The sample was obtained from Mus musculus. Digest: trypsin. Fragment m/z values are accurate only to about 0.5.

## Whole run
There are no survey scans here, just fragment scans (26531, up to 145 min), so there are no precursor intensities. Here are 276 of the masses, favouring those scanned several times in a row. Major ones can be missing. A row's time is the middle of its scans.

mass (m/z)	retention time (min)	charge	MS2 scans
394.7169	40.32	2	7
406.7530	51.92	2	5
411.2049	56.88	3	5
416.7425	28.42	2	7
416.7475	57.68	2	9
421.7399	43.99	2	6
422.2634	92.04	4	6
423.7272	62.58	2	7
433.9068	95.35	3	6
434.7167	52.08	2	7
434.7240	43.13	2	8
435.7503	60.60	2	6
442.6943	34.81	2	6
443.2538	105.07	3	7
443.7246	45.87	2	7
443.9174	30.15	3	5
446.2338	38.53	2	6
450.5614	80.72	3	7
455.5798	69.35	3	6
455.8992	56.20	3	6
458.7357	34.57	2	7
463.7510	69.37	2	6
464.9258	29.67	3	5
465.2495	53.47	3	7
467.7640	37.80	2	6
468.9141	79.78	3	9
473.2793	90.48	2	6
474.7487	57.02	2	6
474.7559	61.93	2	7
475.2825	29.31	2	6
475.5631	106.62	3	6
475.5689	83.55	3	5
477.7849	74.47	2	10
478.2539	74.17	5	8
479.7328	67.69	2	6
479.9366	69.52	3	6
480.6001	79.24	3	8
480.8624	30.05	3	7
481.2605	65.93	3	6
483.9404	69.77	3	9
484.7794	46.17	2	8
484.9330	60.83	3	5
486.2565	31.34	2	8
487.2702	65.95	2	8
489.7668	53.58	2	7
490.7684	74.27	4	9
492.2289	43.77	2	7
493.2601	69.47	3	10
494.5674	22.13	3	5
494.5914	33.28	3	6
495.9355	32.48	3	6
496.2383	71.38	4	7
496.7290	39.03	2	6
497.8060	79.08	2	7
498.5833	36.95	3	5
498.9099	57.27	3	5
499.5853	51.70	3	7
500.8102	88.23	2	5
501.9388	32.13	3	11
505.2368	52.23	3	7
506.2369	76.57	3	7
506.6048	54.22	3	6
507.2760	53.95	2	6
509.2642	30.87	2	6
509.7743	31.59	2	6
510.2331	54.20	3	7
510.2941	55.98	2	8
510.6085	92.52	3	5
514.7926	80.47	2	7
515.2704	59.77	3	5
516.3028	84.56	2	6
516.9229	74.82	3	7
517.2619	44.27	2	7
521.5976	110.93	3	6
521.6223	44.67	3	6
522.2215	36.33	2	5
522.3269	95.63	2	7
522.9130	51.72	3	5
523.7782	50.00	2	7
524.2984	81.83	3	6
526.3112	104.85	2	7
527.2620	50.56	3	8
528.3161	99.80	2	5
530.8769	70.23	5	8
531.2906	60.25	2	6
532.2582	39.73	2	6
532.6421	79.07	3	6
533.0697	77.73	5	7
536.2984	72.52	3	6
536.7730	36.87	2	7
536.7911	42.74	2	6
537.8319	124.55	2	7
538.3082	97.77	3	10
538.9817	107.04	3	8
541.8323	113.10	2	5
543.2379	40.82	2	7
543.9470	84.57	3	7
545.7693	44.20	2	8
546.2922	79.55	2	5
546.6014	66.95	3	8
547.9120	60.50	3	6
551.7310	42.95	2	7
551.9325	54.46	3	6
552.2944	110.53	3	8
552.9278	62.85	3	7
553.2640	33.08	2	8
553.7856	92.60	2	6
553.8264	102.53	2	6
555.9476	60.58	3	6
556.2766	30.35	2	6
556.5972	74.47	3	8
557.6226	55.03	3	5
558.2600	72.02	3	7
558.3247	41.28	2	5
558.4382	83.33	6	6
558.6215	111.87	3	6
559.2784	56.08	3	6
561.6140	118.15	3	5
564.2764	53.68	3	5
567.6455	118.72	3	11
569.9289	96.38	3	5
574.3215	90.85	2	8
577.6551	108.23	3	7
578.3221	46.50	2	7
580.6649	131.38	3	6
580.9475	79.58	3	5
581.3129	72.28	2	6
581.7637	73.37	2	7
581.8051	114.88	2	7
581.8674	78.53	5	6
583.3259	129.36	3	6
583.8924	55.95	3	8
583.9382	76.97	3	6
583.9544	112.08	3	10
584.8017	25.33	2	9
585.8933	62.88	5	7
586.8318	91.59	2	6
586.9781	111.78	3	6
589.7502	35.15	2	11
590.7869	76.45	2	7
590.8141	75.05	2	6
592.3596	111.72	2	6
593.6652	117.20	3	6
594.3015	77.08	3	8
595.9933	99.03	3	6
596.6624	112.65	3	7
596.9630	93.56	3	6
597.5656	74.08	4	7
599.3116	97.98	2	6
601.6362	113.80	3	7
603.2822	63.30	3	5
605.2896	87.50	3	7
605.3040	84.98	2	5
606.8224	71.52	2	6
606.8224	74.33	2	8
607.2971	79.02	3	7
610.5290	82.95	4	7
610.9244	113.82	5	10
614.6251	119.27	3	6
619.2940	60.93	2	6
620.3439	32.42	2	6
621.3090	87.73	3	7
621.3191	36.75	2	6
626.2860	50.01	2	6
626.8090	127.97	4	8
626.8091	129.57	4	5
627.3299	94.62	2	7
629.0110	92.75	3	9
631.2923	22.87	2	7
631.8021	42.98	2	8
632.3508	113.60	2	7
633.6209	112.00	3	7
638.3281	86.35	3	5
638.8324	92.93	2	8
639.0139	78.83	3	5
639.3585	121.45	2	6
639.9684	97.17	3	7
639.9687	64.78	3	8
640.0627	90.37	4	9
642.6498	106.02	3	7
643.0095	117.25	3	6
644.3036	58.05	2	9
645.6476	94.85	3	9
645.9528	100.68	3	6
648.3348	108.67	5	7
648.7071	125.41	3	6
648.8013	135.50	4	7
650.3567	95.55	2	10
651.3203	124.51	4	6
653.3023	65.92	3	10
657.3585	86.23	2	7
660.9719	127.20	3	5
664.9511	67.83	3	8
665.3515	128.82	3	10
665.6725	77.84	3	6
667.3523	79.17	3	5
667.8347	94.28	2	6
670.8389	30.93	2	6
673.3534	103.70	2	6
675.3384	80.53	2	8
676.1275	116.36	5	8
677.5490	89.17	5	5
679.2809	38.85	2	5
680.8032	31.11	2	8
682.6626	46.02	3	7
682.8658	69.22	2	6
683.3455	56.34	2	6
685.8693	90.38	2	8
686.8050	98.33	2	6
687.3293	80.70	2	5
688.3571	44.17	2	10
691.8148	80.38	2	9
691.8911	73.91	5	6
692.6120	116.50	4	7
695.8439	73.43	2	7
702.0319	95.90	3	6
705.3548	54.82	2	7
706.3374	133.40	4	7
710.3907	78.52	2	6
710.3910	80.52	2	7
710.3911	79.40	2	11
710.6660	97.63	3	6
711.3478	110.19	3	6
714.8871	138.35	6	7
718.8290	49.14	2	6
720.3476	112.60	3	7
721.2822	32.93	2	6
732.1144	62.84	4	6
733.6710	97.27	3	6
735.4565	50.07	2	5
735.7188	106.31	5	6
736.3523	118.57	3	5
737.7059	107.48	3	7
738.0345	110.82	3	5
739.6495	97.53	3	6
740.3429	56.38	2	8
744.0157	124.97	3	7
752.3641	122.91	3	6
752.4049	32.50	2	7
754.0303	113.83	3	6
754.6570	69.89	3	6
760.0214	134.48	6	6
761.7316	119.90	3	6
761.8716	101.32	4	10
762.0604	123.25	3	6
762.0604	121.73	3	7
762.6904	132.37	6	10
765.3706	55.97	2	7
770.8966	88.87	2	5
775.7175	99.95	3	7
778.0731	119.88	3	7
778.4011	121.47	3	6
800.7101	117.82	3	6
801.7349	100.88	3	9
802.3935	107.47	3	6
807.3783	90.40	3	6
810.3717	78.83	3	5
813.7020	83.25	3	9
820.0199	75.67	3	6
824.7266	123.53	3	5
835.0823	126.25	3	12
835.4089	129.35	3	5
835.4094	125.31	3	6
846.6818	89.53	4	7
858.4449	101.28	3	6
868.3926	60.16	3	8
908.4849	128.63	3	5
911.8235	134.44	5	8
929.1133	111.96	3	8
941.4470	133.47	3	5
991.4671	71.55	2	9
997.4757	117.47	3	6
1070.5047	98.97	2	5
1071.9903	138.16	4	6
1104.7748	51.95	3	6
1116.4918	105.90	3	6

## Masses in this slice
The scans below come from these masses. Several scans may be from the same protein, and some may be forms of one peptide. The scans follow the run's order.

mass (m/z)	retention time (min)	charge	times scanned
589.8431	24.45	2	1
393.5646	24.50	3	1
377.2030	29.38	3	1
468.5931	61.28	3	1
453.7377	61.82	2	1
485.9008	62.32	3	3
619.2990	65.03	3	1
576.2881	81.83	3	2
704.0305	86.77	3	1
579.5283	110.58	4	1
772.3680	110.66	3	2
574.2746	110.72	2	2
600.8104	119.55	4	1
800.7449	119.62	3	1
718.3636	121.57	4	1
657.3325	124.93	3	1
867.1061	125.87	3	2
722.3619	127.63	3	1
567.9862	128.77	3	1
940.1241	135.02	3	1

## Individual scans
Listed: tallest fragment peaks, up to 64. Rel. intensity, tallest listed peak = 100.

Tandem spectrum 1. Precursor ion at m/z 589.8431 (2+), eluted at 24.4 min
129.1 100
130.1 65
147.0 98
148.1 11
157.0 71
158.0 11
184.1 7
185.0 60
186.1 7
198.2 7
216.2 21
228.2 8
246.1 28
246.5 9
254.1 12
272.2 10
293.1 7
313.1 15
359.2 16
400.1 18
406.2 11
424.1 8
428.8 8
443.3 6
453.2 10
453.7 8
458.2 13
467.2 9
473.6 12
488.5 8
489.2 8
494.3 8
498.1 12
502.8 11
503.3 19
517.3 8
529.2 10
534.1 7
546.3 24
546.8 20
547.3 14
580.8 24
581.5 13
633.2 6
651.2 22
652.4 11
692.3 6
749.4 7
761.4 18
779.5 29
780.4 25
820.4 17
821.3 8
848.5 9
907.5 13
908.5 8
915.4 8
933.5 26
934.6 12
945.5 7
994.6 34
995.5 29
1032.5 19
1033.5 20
Ions assigned: 147.0: y1+ | 246.1: y2+ | 359.2: y3+ | 651.2: y5+ | 779.5: y6+ | 907.5: y7+ | 994.6: y8+ | 546.3: y9++ | 185.0: b2+ | 272.2: b3+ | 400.1: b4+ | 820.4: b7+ | 933.5: b8+ | 1032.5: b9+ | 129.1: y1-H2O+ | 228.2: y2-H2O+ | 633.2: y5-H2O+ | 761.4: y6-H2O+ | 254.1: b3-H2O+ | 915.4: b8-H2O+ | 157.0: a2+ | 580.8: prec-H2O++ | 652.4: y5+ isotope | 821.3: b7+ isotope | 908.5: y7+ isotope | 934.6: b8+ isotope
Proposed sequence: SPSKKYELVK
Certainty: 0.99

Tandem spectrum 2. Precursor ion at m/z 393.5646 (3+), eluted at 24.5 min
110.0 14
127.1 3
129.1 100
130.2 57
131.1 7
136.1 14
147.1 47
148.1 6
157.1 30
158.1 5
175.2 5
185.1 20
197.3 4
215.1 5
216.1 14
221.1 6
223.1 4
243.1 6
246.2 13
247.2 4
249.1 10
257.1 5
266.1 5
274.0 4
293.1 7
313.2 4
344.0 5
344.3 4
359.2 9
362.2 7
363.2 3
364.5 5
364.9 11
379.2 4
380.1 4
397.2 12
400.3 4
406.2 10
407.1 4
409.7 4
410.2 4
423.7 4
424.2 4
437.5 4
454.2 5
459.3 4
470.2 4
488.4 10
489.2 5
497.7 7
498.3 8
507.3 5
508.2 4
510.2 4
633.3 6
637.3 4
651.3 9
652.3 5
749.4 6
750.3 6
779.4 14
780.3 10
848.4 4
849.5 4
The same neutral mass as scan 1, at another charge and at about the same time. Shared peaks include scan 1's b2+, b4+, y1+, y2+, y3+, y5+ and y6+.
Ions assigned: 147.1: y1+ | 246.2: y2+ | 359.2: y3+ | 488.4: y4+ | 651.3: y5+ | 779.4: y6+ | 454.2: y7++ | 364.9: y9+++ | 185.1: b2+ | 400.3: b4+ | 129.1: y1-H2O+ | 157.1: a2+ | 136.1: imm. Y | 652.3: y5+ isotope
Proposed sequence: SPSKKYELVK
Certainty: 0.99

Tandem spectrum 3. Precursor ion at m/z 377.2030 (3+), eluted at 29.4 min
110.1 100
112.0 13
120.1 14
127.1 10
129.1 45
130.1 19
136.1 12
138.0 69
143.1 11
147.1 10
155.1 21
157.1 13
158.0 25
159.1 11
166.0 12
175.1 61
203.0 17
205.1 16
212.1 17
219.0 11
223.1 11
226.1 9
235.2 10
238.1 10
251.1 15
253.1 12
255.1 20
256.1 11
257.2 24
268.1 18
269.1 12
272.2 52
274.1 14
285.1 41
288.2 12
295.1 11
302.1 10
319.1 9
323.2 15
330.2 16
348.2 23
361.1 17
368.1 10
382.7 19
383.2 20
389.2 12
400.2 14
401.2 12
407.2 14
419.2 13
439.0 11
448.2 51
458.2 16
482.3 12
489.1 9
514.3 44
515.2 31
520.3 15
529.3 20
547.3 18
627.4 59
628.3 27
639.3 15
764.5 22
Ions assigned: 175.1: y1+ | 272.2: y2+ | 400.2: y3+ | 514.3: y4+ | 627.4: y5+ | 764.5: y6+ | 382.7: y6++ | 219.0: b2+ | 157.1: y1-H2O+ | 255.1: y2-NH3+ | 348.2: b3-H2O+ | 110.1: imm. H | 120.1: imm. F | 628.3: y5+ isotope
Proposed sequence: AM(ox)FHINKPR
Certainty: 0.99

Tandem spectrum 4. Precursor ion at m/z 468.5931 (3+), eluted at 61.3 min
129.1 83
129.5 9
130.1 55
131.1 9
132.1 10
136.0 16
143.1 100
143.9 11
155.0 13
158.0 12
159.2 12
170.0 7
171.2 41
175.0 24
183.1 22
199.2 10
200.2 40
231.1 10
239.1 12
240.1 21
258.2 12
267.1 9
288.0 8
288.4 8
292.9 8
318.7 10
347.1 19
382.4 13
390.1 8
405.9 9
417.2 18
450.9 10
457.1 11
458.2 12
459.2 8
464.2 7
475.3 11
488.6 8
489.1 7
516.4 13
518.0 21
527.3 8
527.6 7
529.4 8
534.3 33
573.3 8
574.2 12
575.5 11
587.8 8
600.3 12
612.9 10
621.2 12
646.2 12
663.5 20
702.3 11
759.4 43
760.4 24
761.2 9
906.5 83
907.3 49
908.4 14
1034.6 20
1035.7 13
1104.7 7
Ions assigned: 175.0: y1+ | 417.2: y3+ | 516.4: y4+ | 906.5: y8+ | 1034.6: y9+ | 518.0: y9++ | 171.2: b2+ | 143.1: a2+ | 702.3: y6+ or b7+ | 759.4: y7+ or b8+ | 1035.7: y9+ isotope
Proposed sequence: AVAQKFGGEVELR
Certainty: 0.99

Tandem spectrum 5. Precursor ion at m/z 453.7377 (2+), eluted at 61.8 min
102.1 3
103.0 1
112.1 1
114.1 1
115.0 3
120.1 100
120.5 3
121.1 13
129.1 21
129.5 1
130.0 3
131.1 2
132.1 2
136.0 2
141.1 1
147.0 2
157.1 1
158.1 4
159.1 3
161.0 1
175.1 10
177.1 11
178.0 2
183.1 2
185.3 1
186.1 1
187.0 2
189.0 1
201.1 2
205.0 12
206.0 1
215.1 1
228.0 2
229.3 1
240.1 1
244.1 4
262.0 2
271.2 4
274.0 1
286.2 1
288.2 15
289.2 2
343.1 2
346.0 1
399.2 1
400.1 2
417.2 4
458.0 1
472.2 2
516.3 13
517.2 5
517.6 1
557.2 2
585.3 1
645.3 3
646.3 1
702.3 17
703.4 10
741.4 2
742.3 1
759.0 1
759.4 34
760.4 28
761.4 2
Against scan 4, this peptide measures about 497.30 Da lighter. The peaks in common include scan 4's y1+, y3+ and y4+.
Ions assigned: 175.1: y1+ | 288.2: y2+ | 417.2: y3+ | 516.3: y4+ | 645.3: y5+ | 702.3: y6+ | 759.4: y7+ | 205.0: b2+ | 262.0: b3+ | 158.1: y1-NH3+ | 271.2: y2-NH3+ | 187.0: b2-H2O+ | 244.1: b3-H2O+ | 177.1: a2+ | 517.2: y4+ isotope | 646.3: y5+ isotope
Proposed sequence: FGGEVELR
Certainty: 0.99

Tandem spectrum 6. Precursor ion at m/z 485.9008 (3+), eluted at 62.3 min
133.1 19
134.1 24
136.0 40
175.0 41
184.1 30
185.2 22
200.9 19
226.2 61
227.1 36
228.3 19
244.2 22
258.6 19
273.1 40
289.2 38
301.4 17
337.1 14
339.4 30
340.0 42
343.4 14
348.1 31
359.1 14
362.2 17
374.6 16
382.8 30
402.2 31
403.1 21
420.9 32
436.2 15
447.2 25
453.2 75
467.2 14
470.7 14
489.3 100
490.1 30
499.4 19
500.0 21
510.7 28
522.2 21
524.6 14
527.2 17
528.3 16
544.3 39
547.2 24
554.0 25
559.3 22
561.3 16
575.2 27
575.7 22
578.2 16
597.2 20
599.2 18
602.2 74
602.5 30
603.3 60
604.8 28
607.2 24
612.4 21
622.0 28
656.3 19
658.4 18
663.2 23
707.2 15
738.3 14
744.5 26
Ions assigned: 175.0: y1+ | 289.2: y2+ | 402.2: y3+ | 489.3: y4+ | 602.2: y5+ | 544.3: b5+ | 707.2: b6+ | 244.2: b2+ or b4++ | 136.0: imm. Y | 490.1: y4+ isotope
Proposed sequence: DQKDGYM(ox)LSLNR
Certainty: 0.99

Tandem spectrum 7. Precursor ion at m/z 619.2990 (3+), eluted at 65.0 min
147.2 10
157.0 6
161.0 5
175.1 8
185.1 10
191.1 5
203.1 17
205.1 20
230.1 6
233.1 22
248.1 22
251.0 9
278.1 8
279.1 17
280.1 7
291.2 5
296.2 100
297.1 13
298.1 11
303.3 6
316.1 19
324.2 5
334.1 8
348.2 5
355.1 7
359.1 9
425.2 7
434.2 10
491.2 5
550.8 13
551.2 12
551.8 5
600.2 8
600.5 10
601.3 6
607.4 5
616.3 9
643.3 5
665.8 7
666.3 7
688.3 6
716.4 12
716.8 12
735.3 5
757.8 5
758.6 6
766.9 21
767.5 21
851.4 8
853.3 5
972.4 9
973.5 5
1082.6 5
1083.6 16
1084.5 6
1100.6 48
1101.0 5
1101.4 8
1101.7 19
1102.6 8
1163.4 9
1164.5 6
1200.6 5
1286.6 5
Ions assigned: 147.2: y1+ | 248.1: y2+ | 434.2: y4+ | 1100.6: y9+ | 550.8: y9++ | 600.5: y10++ | 665.8: y11++ | 716.8: y12++ | 766.9: y13++ | 324.2: b2+ | 425.2: b3+ | 853.3: b7+ | 643.3: b10++ | 230.1: y2-H2O+ | 359.1: y3-H2O+ | 1082.6: y9-H2O+ | 1083.6: y9-NH3+ | 757.8: y13-H2O++ | 296.2: a2+ | 1084.5: y9-NH3+ isotope
Proposed sequence: C(cam)YTTMVPLRYHGETK
Certainty: 0.99

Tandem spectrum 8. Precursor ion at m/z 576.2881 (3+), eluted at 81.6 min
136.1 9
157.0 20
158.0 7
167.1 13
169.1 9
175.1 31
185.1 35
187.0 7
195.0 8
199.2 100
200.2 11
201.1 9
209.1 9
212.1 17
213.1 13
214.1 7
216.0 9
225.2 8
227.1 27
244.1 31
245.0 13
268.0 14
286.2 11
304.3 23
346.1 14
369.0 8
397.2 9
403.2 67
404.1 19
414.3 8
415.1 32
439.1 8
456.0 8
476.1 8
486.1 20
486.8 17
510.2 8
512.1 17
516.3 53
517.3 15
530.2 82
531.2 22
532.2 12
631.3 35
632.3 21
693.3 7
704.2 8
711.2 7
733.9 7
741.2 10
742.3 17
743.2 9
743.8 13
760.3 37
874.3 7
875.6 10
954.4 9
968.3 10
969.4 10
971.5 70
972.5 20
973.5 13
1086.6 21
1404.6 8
Ions assigned: 175.1: y1+ | 304.3: y2+ | 403.2: y3+ | 516.3: y4+ | 631.3: y5+ | 760.3: y6+ | 874.3: y7+ | 971.5: y8+ | 486.1: y8++ | 1086.6: y9+ | 227.1: b2+ | 157.0: y1-H2O+ | 286.2: y2-H2O+ | 954.4: y8-NH3+ | 693.3: y12-H2O++ | 209.1: b2-H2O+ | 199.2: a2+ | 404.1: y3+ isotope | 517.3: y4+ isotope | 972.5: y8+ isotope
Proposed sequence: IIPSTEDPNEDIVER
Certainty: 0.99

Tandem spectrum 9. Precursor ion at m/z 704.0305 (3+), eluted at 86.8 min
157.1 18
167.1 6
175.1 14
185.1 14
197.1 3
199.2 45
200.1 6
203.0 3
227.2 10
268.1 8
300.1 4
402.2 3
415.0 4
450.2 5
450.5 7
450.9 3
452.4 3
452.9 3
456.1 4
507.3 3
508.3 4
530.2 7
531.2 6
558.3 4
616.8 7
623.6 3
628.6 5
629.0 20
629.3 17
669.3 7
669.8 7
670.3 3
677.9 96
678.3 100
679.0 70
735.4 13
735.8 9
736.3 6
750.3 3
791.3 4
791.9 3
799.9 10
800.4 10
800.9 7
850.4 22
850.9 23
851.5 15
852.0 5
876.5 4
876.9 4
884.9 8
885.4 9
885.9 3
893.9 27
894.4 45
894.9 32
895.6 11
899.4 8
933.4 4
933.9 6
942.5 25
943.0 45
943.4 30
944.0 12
Relative to scan 8, this peptide measures about 383.23 Da heavier. The peaks in common include that scan's b2+ and y1+. Moved by the same mass: that scan's y4+ to 899.4 (y7+ here).
Ions assigned: 175.1: y1+ | 402.2: y3+ | 558.3: y4+ | 899.4: y7+ | 629.3: y10++ | 678.3: y11++ | 735.4: y12++ | 800.4: y13++ | 850.9: y14++ | 894.4: y15++ | 942.5: y16++ | 629.0: y16+++ | 227.2: b2+ | 157.1: y1-H2O+ | 884.9: y15-H2O++ | 199.2: a2+
Proposed sequence: IIPSTEDPNEDIVERNIR
Certainty: 0.99

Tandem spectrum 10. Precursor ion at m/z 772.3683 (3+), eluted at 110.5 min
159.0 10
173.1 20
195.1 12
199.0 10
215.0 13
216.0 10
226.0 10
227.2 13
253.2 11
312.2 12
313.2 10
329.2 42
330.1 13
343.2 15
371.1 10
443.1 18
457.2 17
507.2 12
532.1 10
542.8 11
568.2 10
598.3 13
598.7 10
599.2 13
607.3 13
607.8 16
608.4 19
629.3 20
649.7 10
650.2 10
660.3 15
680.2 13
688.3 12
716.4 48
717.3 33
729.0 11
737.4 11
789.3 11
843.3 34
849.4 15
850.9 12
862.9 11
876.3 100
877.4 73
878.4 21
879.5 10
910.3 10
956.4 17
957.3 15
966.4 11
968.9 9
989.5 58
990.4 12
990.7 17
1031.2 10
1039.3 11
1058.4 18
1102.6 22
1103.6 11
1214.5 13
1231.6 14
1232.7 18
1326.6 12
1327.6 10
Ions assigned: 329.2: y3+ | 629.3: y5+ | 716.4: y6+ | 876.3: y7+ | 989.5: y8+ | 1102.6: y9+ | 1231.6: y10+ | 680.2: y11++ | 862.9: y14++ | 1058.4: y17++ | 843.3: b7+ | 956.4: b8+ | 1326.6: b11+ | 1214.5: y10-NH3+ | 343.2: b3-H2O+ | 598.3: b10-H2O++ | 173.1: a2+ | 443.1: y4+ or b11+++ | 542.8: b9++ or y9-H2O++ | 607.3: b10++ or y10-H2O++ | 159.0: imm. W | 877.4: y7+ isotope | 990.4: y8+ isotope | 1103.6: y9+ isotope | 1327.6: b11+ isotope
Proposed sequence: LSC(cam)ETHDLKEIIC(cam)SWNPGR
Certainty: 0.99

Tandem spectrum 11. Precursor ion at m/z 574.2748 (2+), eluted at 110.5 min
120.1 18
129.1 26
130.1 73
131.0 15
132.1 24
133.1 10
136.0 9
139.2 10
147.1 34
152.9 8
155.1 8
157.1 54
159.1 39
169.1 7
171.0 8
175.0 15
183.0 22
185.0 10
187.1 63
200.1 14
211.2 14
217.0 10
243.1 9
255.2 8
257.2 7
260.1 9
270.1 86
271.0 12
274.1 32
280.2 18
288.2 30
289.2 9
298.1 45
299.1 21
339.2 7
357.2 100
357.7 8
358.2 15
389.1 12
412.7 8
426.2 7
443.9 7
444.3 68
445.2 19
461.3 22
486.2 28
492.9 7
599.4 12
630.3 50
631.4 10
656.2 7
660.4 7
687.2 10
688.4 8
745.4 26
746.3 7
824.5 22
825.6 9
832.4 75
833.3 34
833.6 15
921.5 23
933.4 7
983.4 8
Ions assigned: 147.1: y1+ | 260.1: y2+ | 357.2: y3+ | 444.3: y4+ | 630.3: y5+ | 745.4: y6+ | 832.4: y7+ | 129.1: y1-H2O+ | 130.1: y1-NH3+ | 243.1: y2-NH3+ | 339.2: y3-H2O+ | 426.2: y4-H2O+ | 298.1: b2-H2O+ | 983.4: b8-H2O+ | 288.2: a2+ | 159.1: imm. W | 445.2: y4+ isotope | 631.4: y5+ isotope | 746.3: y6+ isotope | 833.3: y7+ isotope
Proposed sequence: EWSDWSPLK
Certainty: 0.99

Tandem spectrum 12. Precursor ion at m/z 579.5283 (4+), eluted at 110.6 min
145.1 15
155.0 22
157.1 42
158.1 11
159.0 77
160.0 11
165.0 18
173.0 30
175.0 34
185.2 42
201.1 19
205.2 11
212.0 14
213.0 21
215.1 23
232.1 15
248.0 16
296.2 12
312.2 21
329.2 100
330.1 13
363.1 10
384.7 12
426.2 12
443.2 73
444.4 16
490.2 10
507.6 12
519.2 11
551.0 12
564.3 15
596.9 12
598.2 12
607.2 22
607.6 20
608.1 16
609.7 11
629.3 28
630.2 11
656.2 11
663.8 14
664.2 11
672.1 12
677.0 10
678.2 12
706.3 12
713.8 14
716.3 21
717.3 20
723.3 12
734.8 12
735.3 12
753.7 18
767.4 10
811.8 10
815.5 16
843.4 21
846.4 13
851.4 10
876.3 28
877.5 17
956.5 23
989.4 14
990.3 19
Same neutral mass as scan 10, in a different charge state and at about the same time. Shared peaks include scan 10's y3+, y5+, y6+, y7+ and y8+.
Ions assigned: 175.0: y1+ | 232.1: y2+ | 329.2: y3+ | 165.0: y3++ | 443.2: y4+ | 629.3: y5+ | 716.3: y6+ | 876.3: y7+ | 989.4: y8+ | 201.1: b2+ | 490.2: b4+ | 663.8: b11++ | 157.1: y1-H2O+ | 215.1: y2-NH3+ | 312.2: y3-NH3+ | 426.2: y4-NH3+ | 607.2: b10++ or y10-H2O++ | 159.0: imm. W | 630.2: y5+ isotope
Proposed sequence: LSC(cam)ETHDLKEIIC(cam)SWNPGR
Certainty: 0.99

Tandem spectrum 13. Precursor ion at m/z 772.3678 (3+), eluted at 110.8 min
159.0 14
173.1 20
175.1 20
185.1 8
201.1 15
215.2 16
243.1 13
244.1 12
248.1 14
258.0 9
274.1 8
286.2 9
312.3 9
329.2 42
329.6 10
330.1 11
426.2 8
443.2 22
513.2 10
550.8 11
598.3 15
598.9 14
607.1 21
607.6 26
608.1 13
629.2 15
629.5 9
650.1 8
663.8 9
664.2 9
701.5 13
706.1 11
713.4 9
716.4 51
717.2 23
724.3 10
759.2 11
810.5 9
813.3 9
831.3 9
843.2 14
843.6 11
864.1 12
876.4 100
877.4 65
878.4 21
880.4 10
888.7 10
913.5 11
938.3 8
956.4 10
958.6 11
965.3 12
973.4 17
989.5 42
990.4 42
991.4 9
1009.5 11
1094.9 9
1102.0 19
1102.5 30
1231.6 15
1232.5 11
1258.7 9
The same precursor as scan 10 and at about the same time. The peaks in common include scan 10's b8+, y3+, y6+, y7+, y8+, y9+ and y10+.
Ions assigned: 175.1: y1+ | 329.2: y3+ | 443.2: y4+ | 716.4: y6+ | 876.4: y7+ | 989.5: y8+ | 1102.5: y9+ | 1231.6: y10+ | 913.5: y15++ | 201.1: b2+ | 956.4: b8+ | 663.8: b11++ | 426.2: y4-NH3+ | 598.3: b10-H2O++ | 173.1: a2+ | 159.0: imm. W | 717.2: y6+ isotope | 877.4: y7+ isotope | 1232.5: y10+ isotope
Proposed sequence: LSC(cam)ETHDLKEIIC(cam)SWNPGR
Certainty: 0.99

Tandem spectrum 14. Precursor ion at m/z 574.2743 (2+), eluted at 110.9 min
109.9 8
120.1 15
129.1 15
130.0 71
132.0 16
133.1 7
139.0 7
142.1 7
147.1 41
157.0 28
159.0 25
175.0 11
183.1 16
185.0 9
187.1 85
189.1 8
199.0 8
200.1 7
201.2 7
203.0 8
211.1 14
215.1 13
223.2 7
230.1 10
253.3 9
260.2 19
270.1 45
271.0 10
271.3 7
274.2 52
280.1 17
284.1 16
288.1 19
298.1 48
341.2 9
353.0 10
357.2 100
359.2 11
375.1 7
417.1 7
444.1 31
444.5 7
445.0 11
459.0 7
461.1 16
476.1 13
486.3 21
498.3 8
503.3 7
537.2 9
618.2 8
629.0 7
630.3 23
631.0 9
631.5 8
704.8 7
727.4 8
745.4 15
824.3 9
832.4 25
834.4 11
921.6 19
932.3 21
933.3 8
The same precursor as scan 11 and at about the same time. The peaks in common include that scan's y1+, y2+, y3+, y4+, y5+, y6+ and y7+.
Ions assigned: 147.1: y1+ | 260.2: y2+ | 357.2: y3+ | 444.1: y4+ | 630.3: y5+ | 745.4: y6+ | 832.4: y7+ | 129.1: y1-H2O+ | 130.0: y1-NH3+ | 727.4: y6-H2O+ | 298.1: b2-H2O+ | 288.1: a2+ | 375.1: a3+ | 159.0: imm. W
Proposed sequence: EWSDWSPLK
Certainty: 0.99

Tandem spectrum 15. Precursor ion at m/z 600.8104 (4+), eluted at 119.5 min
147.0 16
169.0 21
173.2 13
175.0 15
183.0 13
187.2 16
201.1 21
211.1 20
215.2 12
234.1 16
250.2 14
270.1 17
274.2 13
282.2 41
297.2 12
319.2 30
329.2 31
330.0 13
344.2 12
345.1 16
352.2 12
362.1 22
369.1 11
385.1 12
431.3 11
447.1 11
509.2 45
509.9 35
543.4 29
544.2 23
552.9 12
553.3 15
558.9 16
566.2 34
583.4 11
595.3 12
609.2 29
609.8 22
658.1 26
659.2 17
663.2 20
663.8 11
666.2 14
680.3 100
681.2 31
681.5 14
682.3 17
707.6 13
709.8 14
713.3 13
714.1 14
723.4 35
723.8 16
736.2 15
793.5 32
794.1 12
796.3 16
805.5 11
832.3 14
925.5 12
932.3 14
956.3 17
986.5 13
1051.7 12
Ions assigned: 147.0: y1+ | 234.1: y2+ | 362.1: y3+ | 509.2: y4+ | 566.2: y5+ | 680.3: y6+ | 793.5: y7+ | 956.3: y8+ | 211.1: b2+ | 282.2: b3+ | 558.9: b11++ | 609.2: b12++ | 344.2: y3-H2O+ | 345.1: y3-NH3+ | 183.0: a2+ | 723.4: b14++ or a8+ | 681.2: y6+ isotope
Proposed sequence: IPALSPGDHEVTINYLNGFQSK
Certainty: 0.99

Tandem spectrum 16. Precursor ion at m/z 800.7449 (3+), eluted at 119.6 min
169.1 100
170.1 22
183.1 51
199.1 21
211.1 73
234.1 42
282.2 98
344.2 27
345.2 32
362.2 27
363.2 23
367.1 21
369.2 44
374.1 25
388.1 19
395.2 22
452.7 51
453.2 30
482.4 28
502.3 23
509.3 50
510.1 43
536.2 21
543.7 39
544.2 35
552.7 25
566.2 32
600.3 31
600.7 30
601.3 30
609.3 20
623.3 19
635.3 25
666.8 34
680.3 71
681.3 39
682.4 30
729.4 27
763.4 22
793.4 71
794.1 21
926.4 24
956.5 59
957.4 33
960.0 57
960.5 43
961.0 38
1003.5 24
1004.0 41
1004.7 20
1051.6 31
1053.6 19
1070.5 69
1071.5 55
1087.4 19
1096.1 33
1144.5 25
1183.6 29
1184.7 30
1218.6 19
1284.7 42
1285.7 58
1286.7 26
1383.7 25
Same neutral mass as scan 15, in a different charge state and at about the same time. Shared peaks include scan 15's b12++, y2+, y3+, y4+, y5+, y6+, y7+ and y8+.
Ions assigned: 234.1: y2+ | 362.2: y3+ | 509.3: y4+ | 566.2: y5+ | 680.3: y6+ | 793.4: y7+ | 956.5: y8+ | 1070.5: y9+ | 1183.6: y10+ | 1284.7: y11+ | 1383.7: y12+ | 960.0: y17++ | 1004.0: y18++ | 1144.5: y21++ | 763.4: y21+++ | 211.1: b2+ | 282.2: b3+ | 395.2: b4+ | 482.4: b5+ | 609.3: b12++ | 344.2: y3-H2O+ | 1053.6: y9-NH3+ | 600.3: b12-H2O++ | 183.1: a2+ | 681.3: y6+ isotope | 957.4: y8+ isotope | 1071.5: y9+ isotope
Proposed sequence: IPALSPGDHEVTINYLNGFQSK
Certainty: 0.99

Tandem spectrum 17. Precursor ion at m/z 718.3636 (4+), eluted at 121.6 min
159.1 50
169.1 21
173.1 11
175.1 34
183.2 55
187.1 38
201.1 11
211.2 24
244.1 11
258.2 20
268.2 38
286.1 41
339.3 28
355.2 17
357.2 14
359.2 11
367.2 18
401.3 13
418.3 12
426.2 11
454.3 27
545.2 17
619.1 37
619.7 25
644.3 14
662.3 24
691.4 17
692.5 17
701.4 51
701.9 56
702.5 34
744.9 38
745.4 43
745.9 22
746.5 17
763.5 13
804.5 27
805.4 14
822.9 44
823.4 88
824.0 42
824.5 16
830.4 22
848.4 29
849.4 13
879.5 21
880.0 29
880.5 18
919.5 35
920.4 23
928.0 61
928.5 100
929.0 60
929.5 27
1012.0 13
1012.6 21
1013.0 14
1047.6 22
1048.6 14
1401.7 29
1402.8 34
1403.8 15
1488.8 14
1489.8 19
Ions assigned: 175.1: y1+ | 418.3: y3+ | 691.4: y5+ | 804.5: y6+ | 919.5: y7+ | 1047.6: y8+ | 1401.7: y12+ | 701.9: y12++ | 1488.8: y13+ | 744.9: y13++ | 822.9: y15++ | 879.5: y16++ | 928.5: y17++ | 619.1: y17+++ | 1012.0: y19++ | 286.1: b2+ | 401.3: b3+ | 662.3: b5+ | 848.4: b6+ | 268.2: b2-H2O+ | 644.3: b5-H2O+ | 830.4: b6-H2O+ | 258.2: a2+ | 159.1: imm. W | 805.4: y6+ isotope | 849.4: b6+ isotope | 920.4: y7+ isotope | 1048.6: y8+ isotope
Proposed sequence: VWDC(cam)TWPAPLGVSPGTVKDIC(cam)IKDR
Certainty: 0.99

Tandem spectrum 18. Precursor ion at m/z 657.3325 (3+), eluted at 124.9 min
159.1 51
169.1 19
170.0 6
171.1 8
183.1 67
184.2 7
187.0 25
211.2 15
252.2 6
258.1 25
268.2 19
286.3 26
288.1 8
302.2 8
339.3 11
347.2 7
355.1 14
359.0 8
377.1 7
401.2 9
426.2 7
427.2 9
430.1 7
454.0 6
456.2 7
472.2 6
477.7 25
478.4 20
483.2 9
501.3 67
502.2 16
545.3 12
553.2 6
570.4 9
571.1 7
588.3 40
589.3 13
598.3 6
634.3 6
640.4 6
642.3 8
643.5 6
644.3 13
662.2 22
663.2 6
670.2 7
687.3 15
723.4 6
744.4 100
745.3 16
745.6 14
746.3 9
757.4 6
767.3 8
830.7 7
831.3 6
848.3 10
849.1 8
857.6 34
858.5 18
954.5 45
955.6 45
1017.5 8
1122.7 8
Against scan 17, the neutral mass is about 900.45 Da lighter. Recurring here: that scan's b2+, b3+, b5+ and b6+. Shifted by that mass: scan 17's y12+ to 501.3 (y5+ here), y13+ to 588.3 (y6+ here).
Ions assigned: 347.2: y3+ | 501.3: y5+ | 588.3: y6+ | 687.3: y7+ | 744.4: y8+ | 857.6: y9+ | 954.5: y10+ | 477.7: y10++ | 1122.7: y12+ | 286.3: b2+ | 401.2: b3+ | 662.2: b5+ | 848.3: b6+ | 642.3: b11++ | 483.2: y5-H2O+ | 570.4: y6-H2O+ | 268.2: b2-H2O+ | 644.3: b5-H2O+ | 258.1: a2+ | 159.1: imm. W | 502.2: y5+ isotope | 589.3: y6+ isotope | 663.2: b5+ isotope | 745.3: y8+ isotope | 858.5: y9+ isotope
Proposed sequence: VWDC(cam)TWPAPLGVSPGTVK
Certainty: 0.99

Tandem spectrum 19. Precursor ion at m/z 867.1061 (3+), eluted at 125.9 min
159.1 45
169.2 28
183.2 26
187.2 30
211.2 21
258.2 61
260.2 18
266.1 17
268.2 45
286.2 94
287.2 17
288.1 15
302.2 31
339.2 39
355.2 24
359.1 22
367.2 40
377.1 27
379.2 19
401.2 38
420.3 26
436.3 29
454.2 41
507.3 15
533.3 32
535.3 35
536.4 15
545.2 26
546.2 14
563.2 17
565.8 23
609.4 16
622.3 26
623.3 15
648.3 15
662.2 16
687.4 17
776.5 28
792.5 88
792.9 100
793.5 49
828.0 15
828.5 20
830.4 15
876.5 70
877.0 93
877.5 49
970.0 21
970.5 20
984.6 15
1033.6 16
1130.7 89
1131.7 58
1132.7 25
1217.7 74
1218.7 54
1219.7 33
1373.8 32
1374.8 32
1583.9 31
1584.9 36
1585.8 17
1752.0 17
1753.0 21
Against scan 17, the neutral mass is about 271.13 Da lighter. The peaks in common include that scan's b2+, b3+ and b5+. Shifted by that mass: that scan's y5+ to 420.3 (y3+ here), y6+ to 533.3 (y4+ here), y7+ to 648.3 (y5+ here), y8+ to 776.5 (y6+ here), y12+ to 1130.7 (y10+ here).
Ions assigned: 260.2: y2+ | 420.3: y3+ | 533.3: y4+ | 648.3: y5+ | 776.5: y6+ | 1033.6: y9+ | 1130.7: y10+ | 565.8: y10++ | 1217.7: y11+ | 609.4: y11++ | 1373.8: y13+ | 687.4: y13++ | 1583.9: y15+ | 792.9: y15++ | 828.0: y16++ | 1752.0: y17+ | 876.5: y17++ | 970.0: y18++ | 286.2: b2+ | 401.2: b3+ | 662.2: b5+ | 268.2: b2-H2O+ | 830.4: b6-H2O+ | 258.2: a2+ | 159.1: imm. W | 1131.7: y10+ isotope | 1218.7: y11+ isotope | 1374.8: y13+ isotope | 1584.9: y15+ isotope | 1753.0: y17+ isotope
Proposed sequence: VWDC(cam)TWPAPLGVSPGTVKDIC(cam)IK
Certainty: 0.99

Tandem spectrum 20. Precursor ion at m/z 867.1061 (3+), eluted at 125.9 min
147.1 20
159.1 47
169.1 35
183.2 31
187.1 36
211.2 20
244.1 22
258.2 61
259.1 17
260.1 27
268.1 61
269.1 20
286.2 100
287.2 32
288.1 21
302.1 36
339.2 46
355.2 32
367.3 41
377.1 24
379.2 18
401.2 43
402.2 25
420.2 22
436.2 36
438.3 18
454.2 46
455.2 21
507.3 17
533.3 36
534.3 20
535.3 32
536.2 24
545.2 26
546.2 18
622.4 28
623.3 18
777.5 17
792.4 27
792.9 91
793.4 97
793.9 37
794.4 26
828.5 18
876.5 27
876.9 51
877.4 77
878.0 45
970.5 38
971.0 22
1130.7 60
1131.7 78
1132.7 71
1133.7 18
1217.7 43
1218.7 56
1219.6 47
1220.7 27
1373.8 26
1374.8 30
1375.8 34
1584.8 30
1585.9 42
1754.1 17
The same precursor as scan 19 and at about the same time. The peaks in common include that scan's y2+, y3+, y4+, y10+, y11+, y13+, y15++ and y17++.
Ions assigned: 147.1: y1+ | 260.1: y2+ | 420.2: y3+ | 533.3: y4+ | 438.3: y7++ | 1130.7: y10+ | 1217.7: y11+ | 1373.8: y13+ | 792.9: y15++ | 876.9: y17++ | 286.2: b2+ | 401.2: b3+ | 268.1: b2-H2O+ | 258.2: a2+ | 159.1: imm. W
Proposed sequence: VWDC(cam)TWPAPLGVSPGTVKDIC(cam)IK
Certainty: 0.99

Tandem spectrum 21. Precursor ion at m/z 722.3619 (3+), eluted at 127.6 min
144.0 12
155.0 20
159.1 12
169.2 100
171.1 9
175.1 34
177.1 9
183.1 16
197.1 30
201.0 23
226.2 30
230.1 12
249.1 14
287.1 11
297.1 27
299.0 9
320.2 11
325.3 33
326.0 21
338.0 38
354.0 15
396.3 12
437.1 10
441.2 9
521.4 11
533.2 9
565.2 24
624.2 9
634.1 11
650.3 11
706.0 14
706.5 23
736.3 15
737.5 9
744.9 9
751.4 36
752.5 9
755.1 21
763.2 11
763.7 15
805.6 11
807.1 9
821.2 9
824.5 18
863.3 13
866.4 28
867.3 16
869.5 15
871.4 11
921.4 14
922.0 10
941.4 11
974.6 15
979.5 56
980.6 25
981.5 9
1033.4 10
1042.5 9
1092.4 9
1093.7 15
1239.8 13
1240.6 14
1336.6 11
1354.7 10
Ions assigned: 175.1: y1+ | 437.1: y3+ | 565.2: y4+ | 751.4: y5+ | 866.4: y6+ | 979.5: y7+ | 1092.4: y8+ | 1239.8: y9+ | 706.0: y11++ | 763.7: y12++ | 821.2: y13++ | 871.4: y14++ | 921.4: y15++ | 226.2: b3+ | 325.3: b4+ | 650.3: b13++ | 396.3: a5+ | 159.1: imm. W | 752.5: y5+ isotope | 867.3: y6+ isotope | 980.6: y7+ isotope
Proposed sequence: AGPVVTDN(deam)GNFILDWKFDR
Certainty: 0.70
Alternatives: AGPVVTDNGN(deam)FILDWKFDR (prob. 0.25)

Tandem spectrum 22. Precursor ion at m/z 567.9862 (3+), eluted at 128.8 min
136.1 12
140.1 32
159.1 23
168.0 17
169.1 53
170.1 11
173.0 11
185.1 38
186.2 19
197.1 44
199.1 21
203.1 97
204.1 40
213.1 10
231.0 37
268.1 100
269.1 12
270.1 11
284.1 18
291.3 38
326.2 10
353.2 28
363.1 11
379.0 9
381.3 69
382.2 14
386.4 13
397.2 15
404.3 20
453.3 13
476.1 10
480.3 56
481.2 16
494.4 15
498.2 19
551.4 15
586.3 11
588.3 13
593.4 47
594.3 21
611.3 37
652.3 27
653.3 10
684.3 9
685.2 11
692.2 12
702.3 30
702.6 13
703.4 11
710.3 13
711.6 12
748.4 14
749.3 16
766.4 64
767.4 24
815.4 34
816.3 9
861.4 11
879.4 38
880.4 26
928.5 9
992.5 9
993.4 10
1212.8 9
Ions assigned: 204.1: y2+ | 291.3: y3+ | 404.3: y4+ | 551.4: y5+ | 652.3: y6+ | 766.4: y7+ | 879.4: y8+ | 992.5: y9+ | 231.0: b2+ | 498.2: b5+ | 611.3: b6+ | 710.3: b7+ | 748.4: y7-H2O+ | 749.3: y7-NH3+ | 861.4: y8-H2O+ | 213.1: b2-H2O+ | 480.3: b5-H2O+ | 593.4: b6-H2O+ | 203.1: a2+ | 481.2: b5-H2O+ isotope | 594.3: b6-H2O+ isotope | 653.3: y6+ isotope | 767.4: y7+ isotope | 880.4: y8+ isotope
Proposed sequence: TEPVALVLLNTM(ox)LSGK
Certainty: 0.99

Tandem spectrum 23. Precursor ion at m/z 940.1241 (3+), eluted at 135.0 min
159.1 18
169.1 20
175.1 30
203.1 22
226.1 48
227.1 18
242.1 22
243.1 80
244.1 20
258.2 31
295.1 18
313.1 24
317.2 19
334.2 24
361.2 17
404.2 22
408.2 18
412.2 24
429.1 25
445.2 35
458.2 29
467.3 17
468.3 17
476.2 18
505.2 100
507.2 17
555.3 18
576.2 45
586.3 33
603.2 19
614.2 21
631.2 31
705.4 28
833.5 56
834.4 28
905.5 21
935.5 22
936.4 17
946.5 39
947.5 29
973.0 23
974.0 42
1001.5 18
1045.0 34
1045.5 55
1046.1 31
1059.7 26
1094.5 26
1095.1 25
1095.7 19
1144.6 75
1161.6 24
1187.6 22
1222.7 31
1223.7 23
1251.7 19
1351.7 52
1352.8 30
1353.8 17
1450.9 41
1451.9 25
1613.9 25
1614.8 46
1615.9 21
Ions assigned: 408.2: y3+ | 505.2: y4+ | 576.2: y5+ | 705.4: y6+ | 833.5: y7+ | 946.5: y8+ | 1059.7: y9+ | 1222.7: y10+ | 1351.7: y11+ | 1450.9: y12+ | 1613.9: y13+ | 973.0: y16++ | 1001.5: y17++ | 1045.5: y18++ | 1094.5: y19++ | 1251.7: y21++ | 203.1: b2+ | 317.2: b3+ | 445.2: b4+ | 631.2: b5+ | 614.2: b5-NH3+ | 175.1: a2+ | 1187.6: y20++ or b11-H2O+ | 159.1: imm. W | 834.4: y7+ isotope | 947.5: y8+ isotope | 1223.7: y10+ isotope | 1352.8: y11+ isotope | 1451.9: y12+ isotope
Proposed sequence: AMNQWVSGPAYYVEYLIKEAPC(cam)TK
Certainty: 0.99

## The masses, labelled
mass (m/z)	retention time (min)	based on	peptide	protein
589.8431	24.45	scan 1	SPSKKYELVK	Fetub
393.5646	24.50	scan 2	SPSKKYELVK	Fetub
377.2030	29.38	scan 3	AM(ox)FHINKPR	Fetub
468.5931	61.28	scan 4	AVAQKFGGEVELR	Rpia
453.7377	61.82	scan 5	FGGEVELR	Rpia
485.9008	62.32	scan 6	DQKDGYM(ox)LSLNR	Fetub
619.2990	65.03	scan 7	C(cam)YTTMVPLRYHGETK	Jchain
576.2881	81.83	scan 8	IIPSTEDPNEDIVER	Jchain
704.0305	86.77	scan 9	IIPSTEDPNEDIVERNIR	Jchain
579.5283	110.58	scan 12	LSC(cam)ETHDLKEIIC(cam)SWNPGR	Lifr
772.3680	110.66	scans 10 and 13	LSC(cam)ETHDLKEIIC(cam)SWNPGR	Lifr
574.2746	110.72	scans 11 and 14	EWSDWSPLK	Lifr
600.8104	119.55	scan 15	IPALSPGDHEVTINYLNGFQSK	Lifr
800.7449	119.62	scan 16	IPALSPGDHEVTINYLNGFQSK	Lifr
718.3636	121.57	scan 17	VWDC(cam)TWPAPLGVSPGTVKDIC(cam)IKDR	Lifr
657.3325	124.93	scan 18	VWDC(cam)TWPAPLGVSPGTVK	Lifr
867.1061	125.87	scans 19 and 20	VWDC(cam)TWPAPLGVSPGTVKDIC(cam)IK	Lifr
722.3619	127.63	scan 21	AGPVVTDN(deam)GNFILDWKFDR (site uncertain)	Rpia
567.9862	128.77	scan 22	TEPVALVLLNTM(ox)LSGK	Lifr
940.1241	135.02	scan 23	AMNQWVSGPAYYVEYLIKEAPC(cam)TK	Fetub

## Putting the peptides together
- Scans 1, 2, 3, 6 and 23: 4 peptides of Fetuin-B (Fetub, Q9QXC1). These scans cover residues 58-69, 122-130, 183-192 and 196-219 of its 388 residues.
- Scans 4, 5 and 21: 3 peptides of Ribose-5-phosphate isomerase (Rpia, P47968). These scans cover residues 221-233 and 239-257 of its 303 residues.
- Scans 7, 8 and 9: 3 peptides of Immunoglobulin J chain (Jchain, P01592). These scans cover residues 43-60 and 131-145 of its 159 residues.
- Scans 10, 11, 12, 13, 14, 15, 16, 17, 18, 19, 20 and 22: 7 peptides of Leukemia inhibitory factor receptor (Lifr, P42703). These scans cover residues 60-84, 98-119, 177-192, 229-237 and 334-352 of its 1092 residues.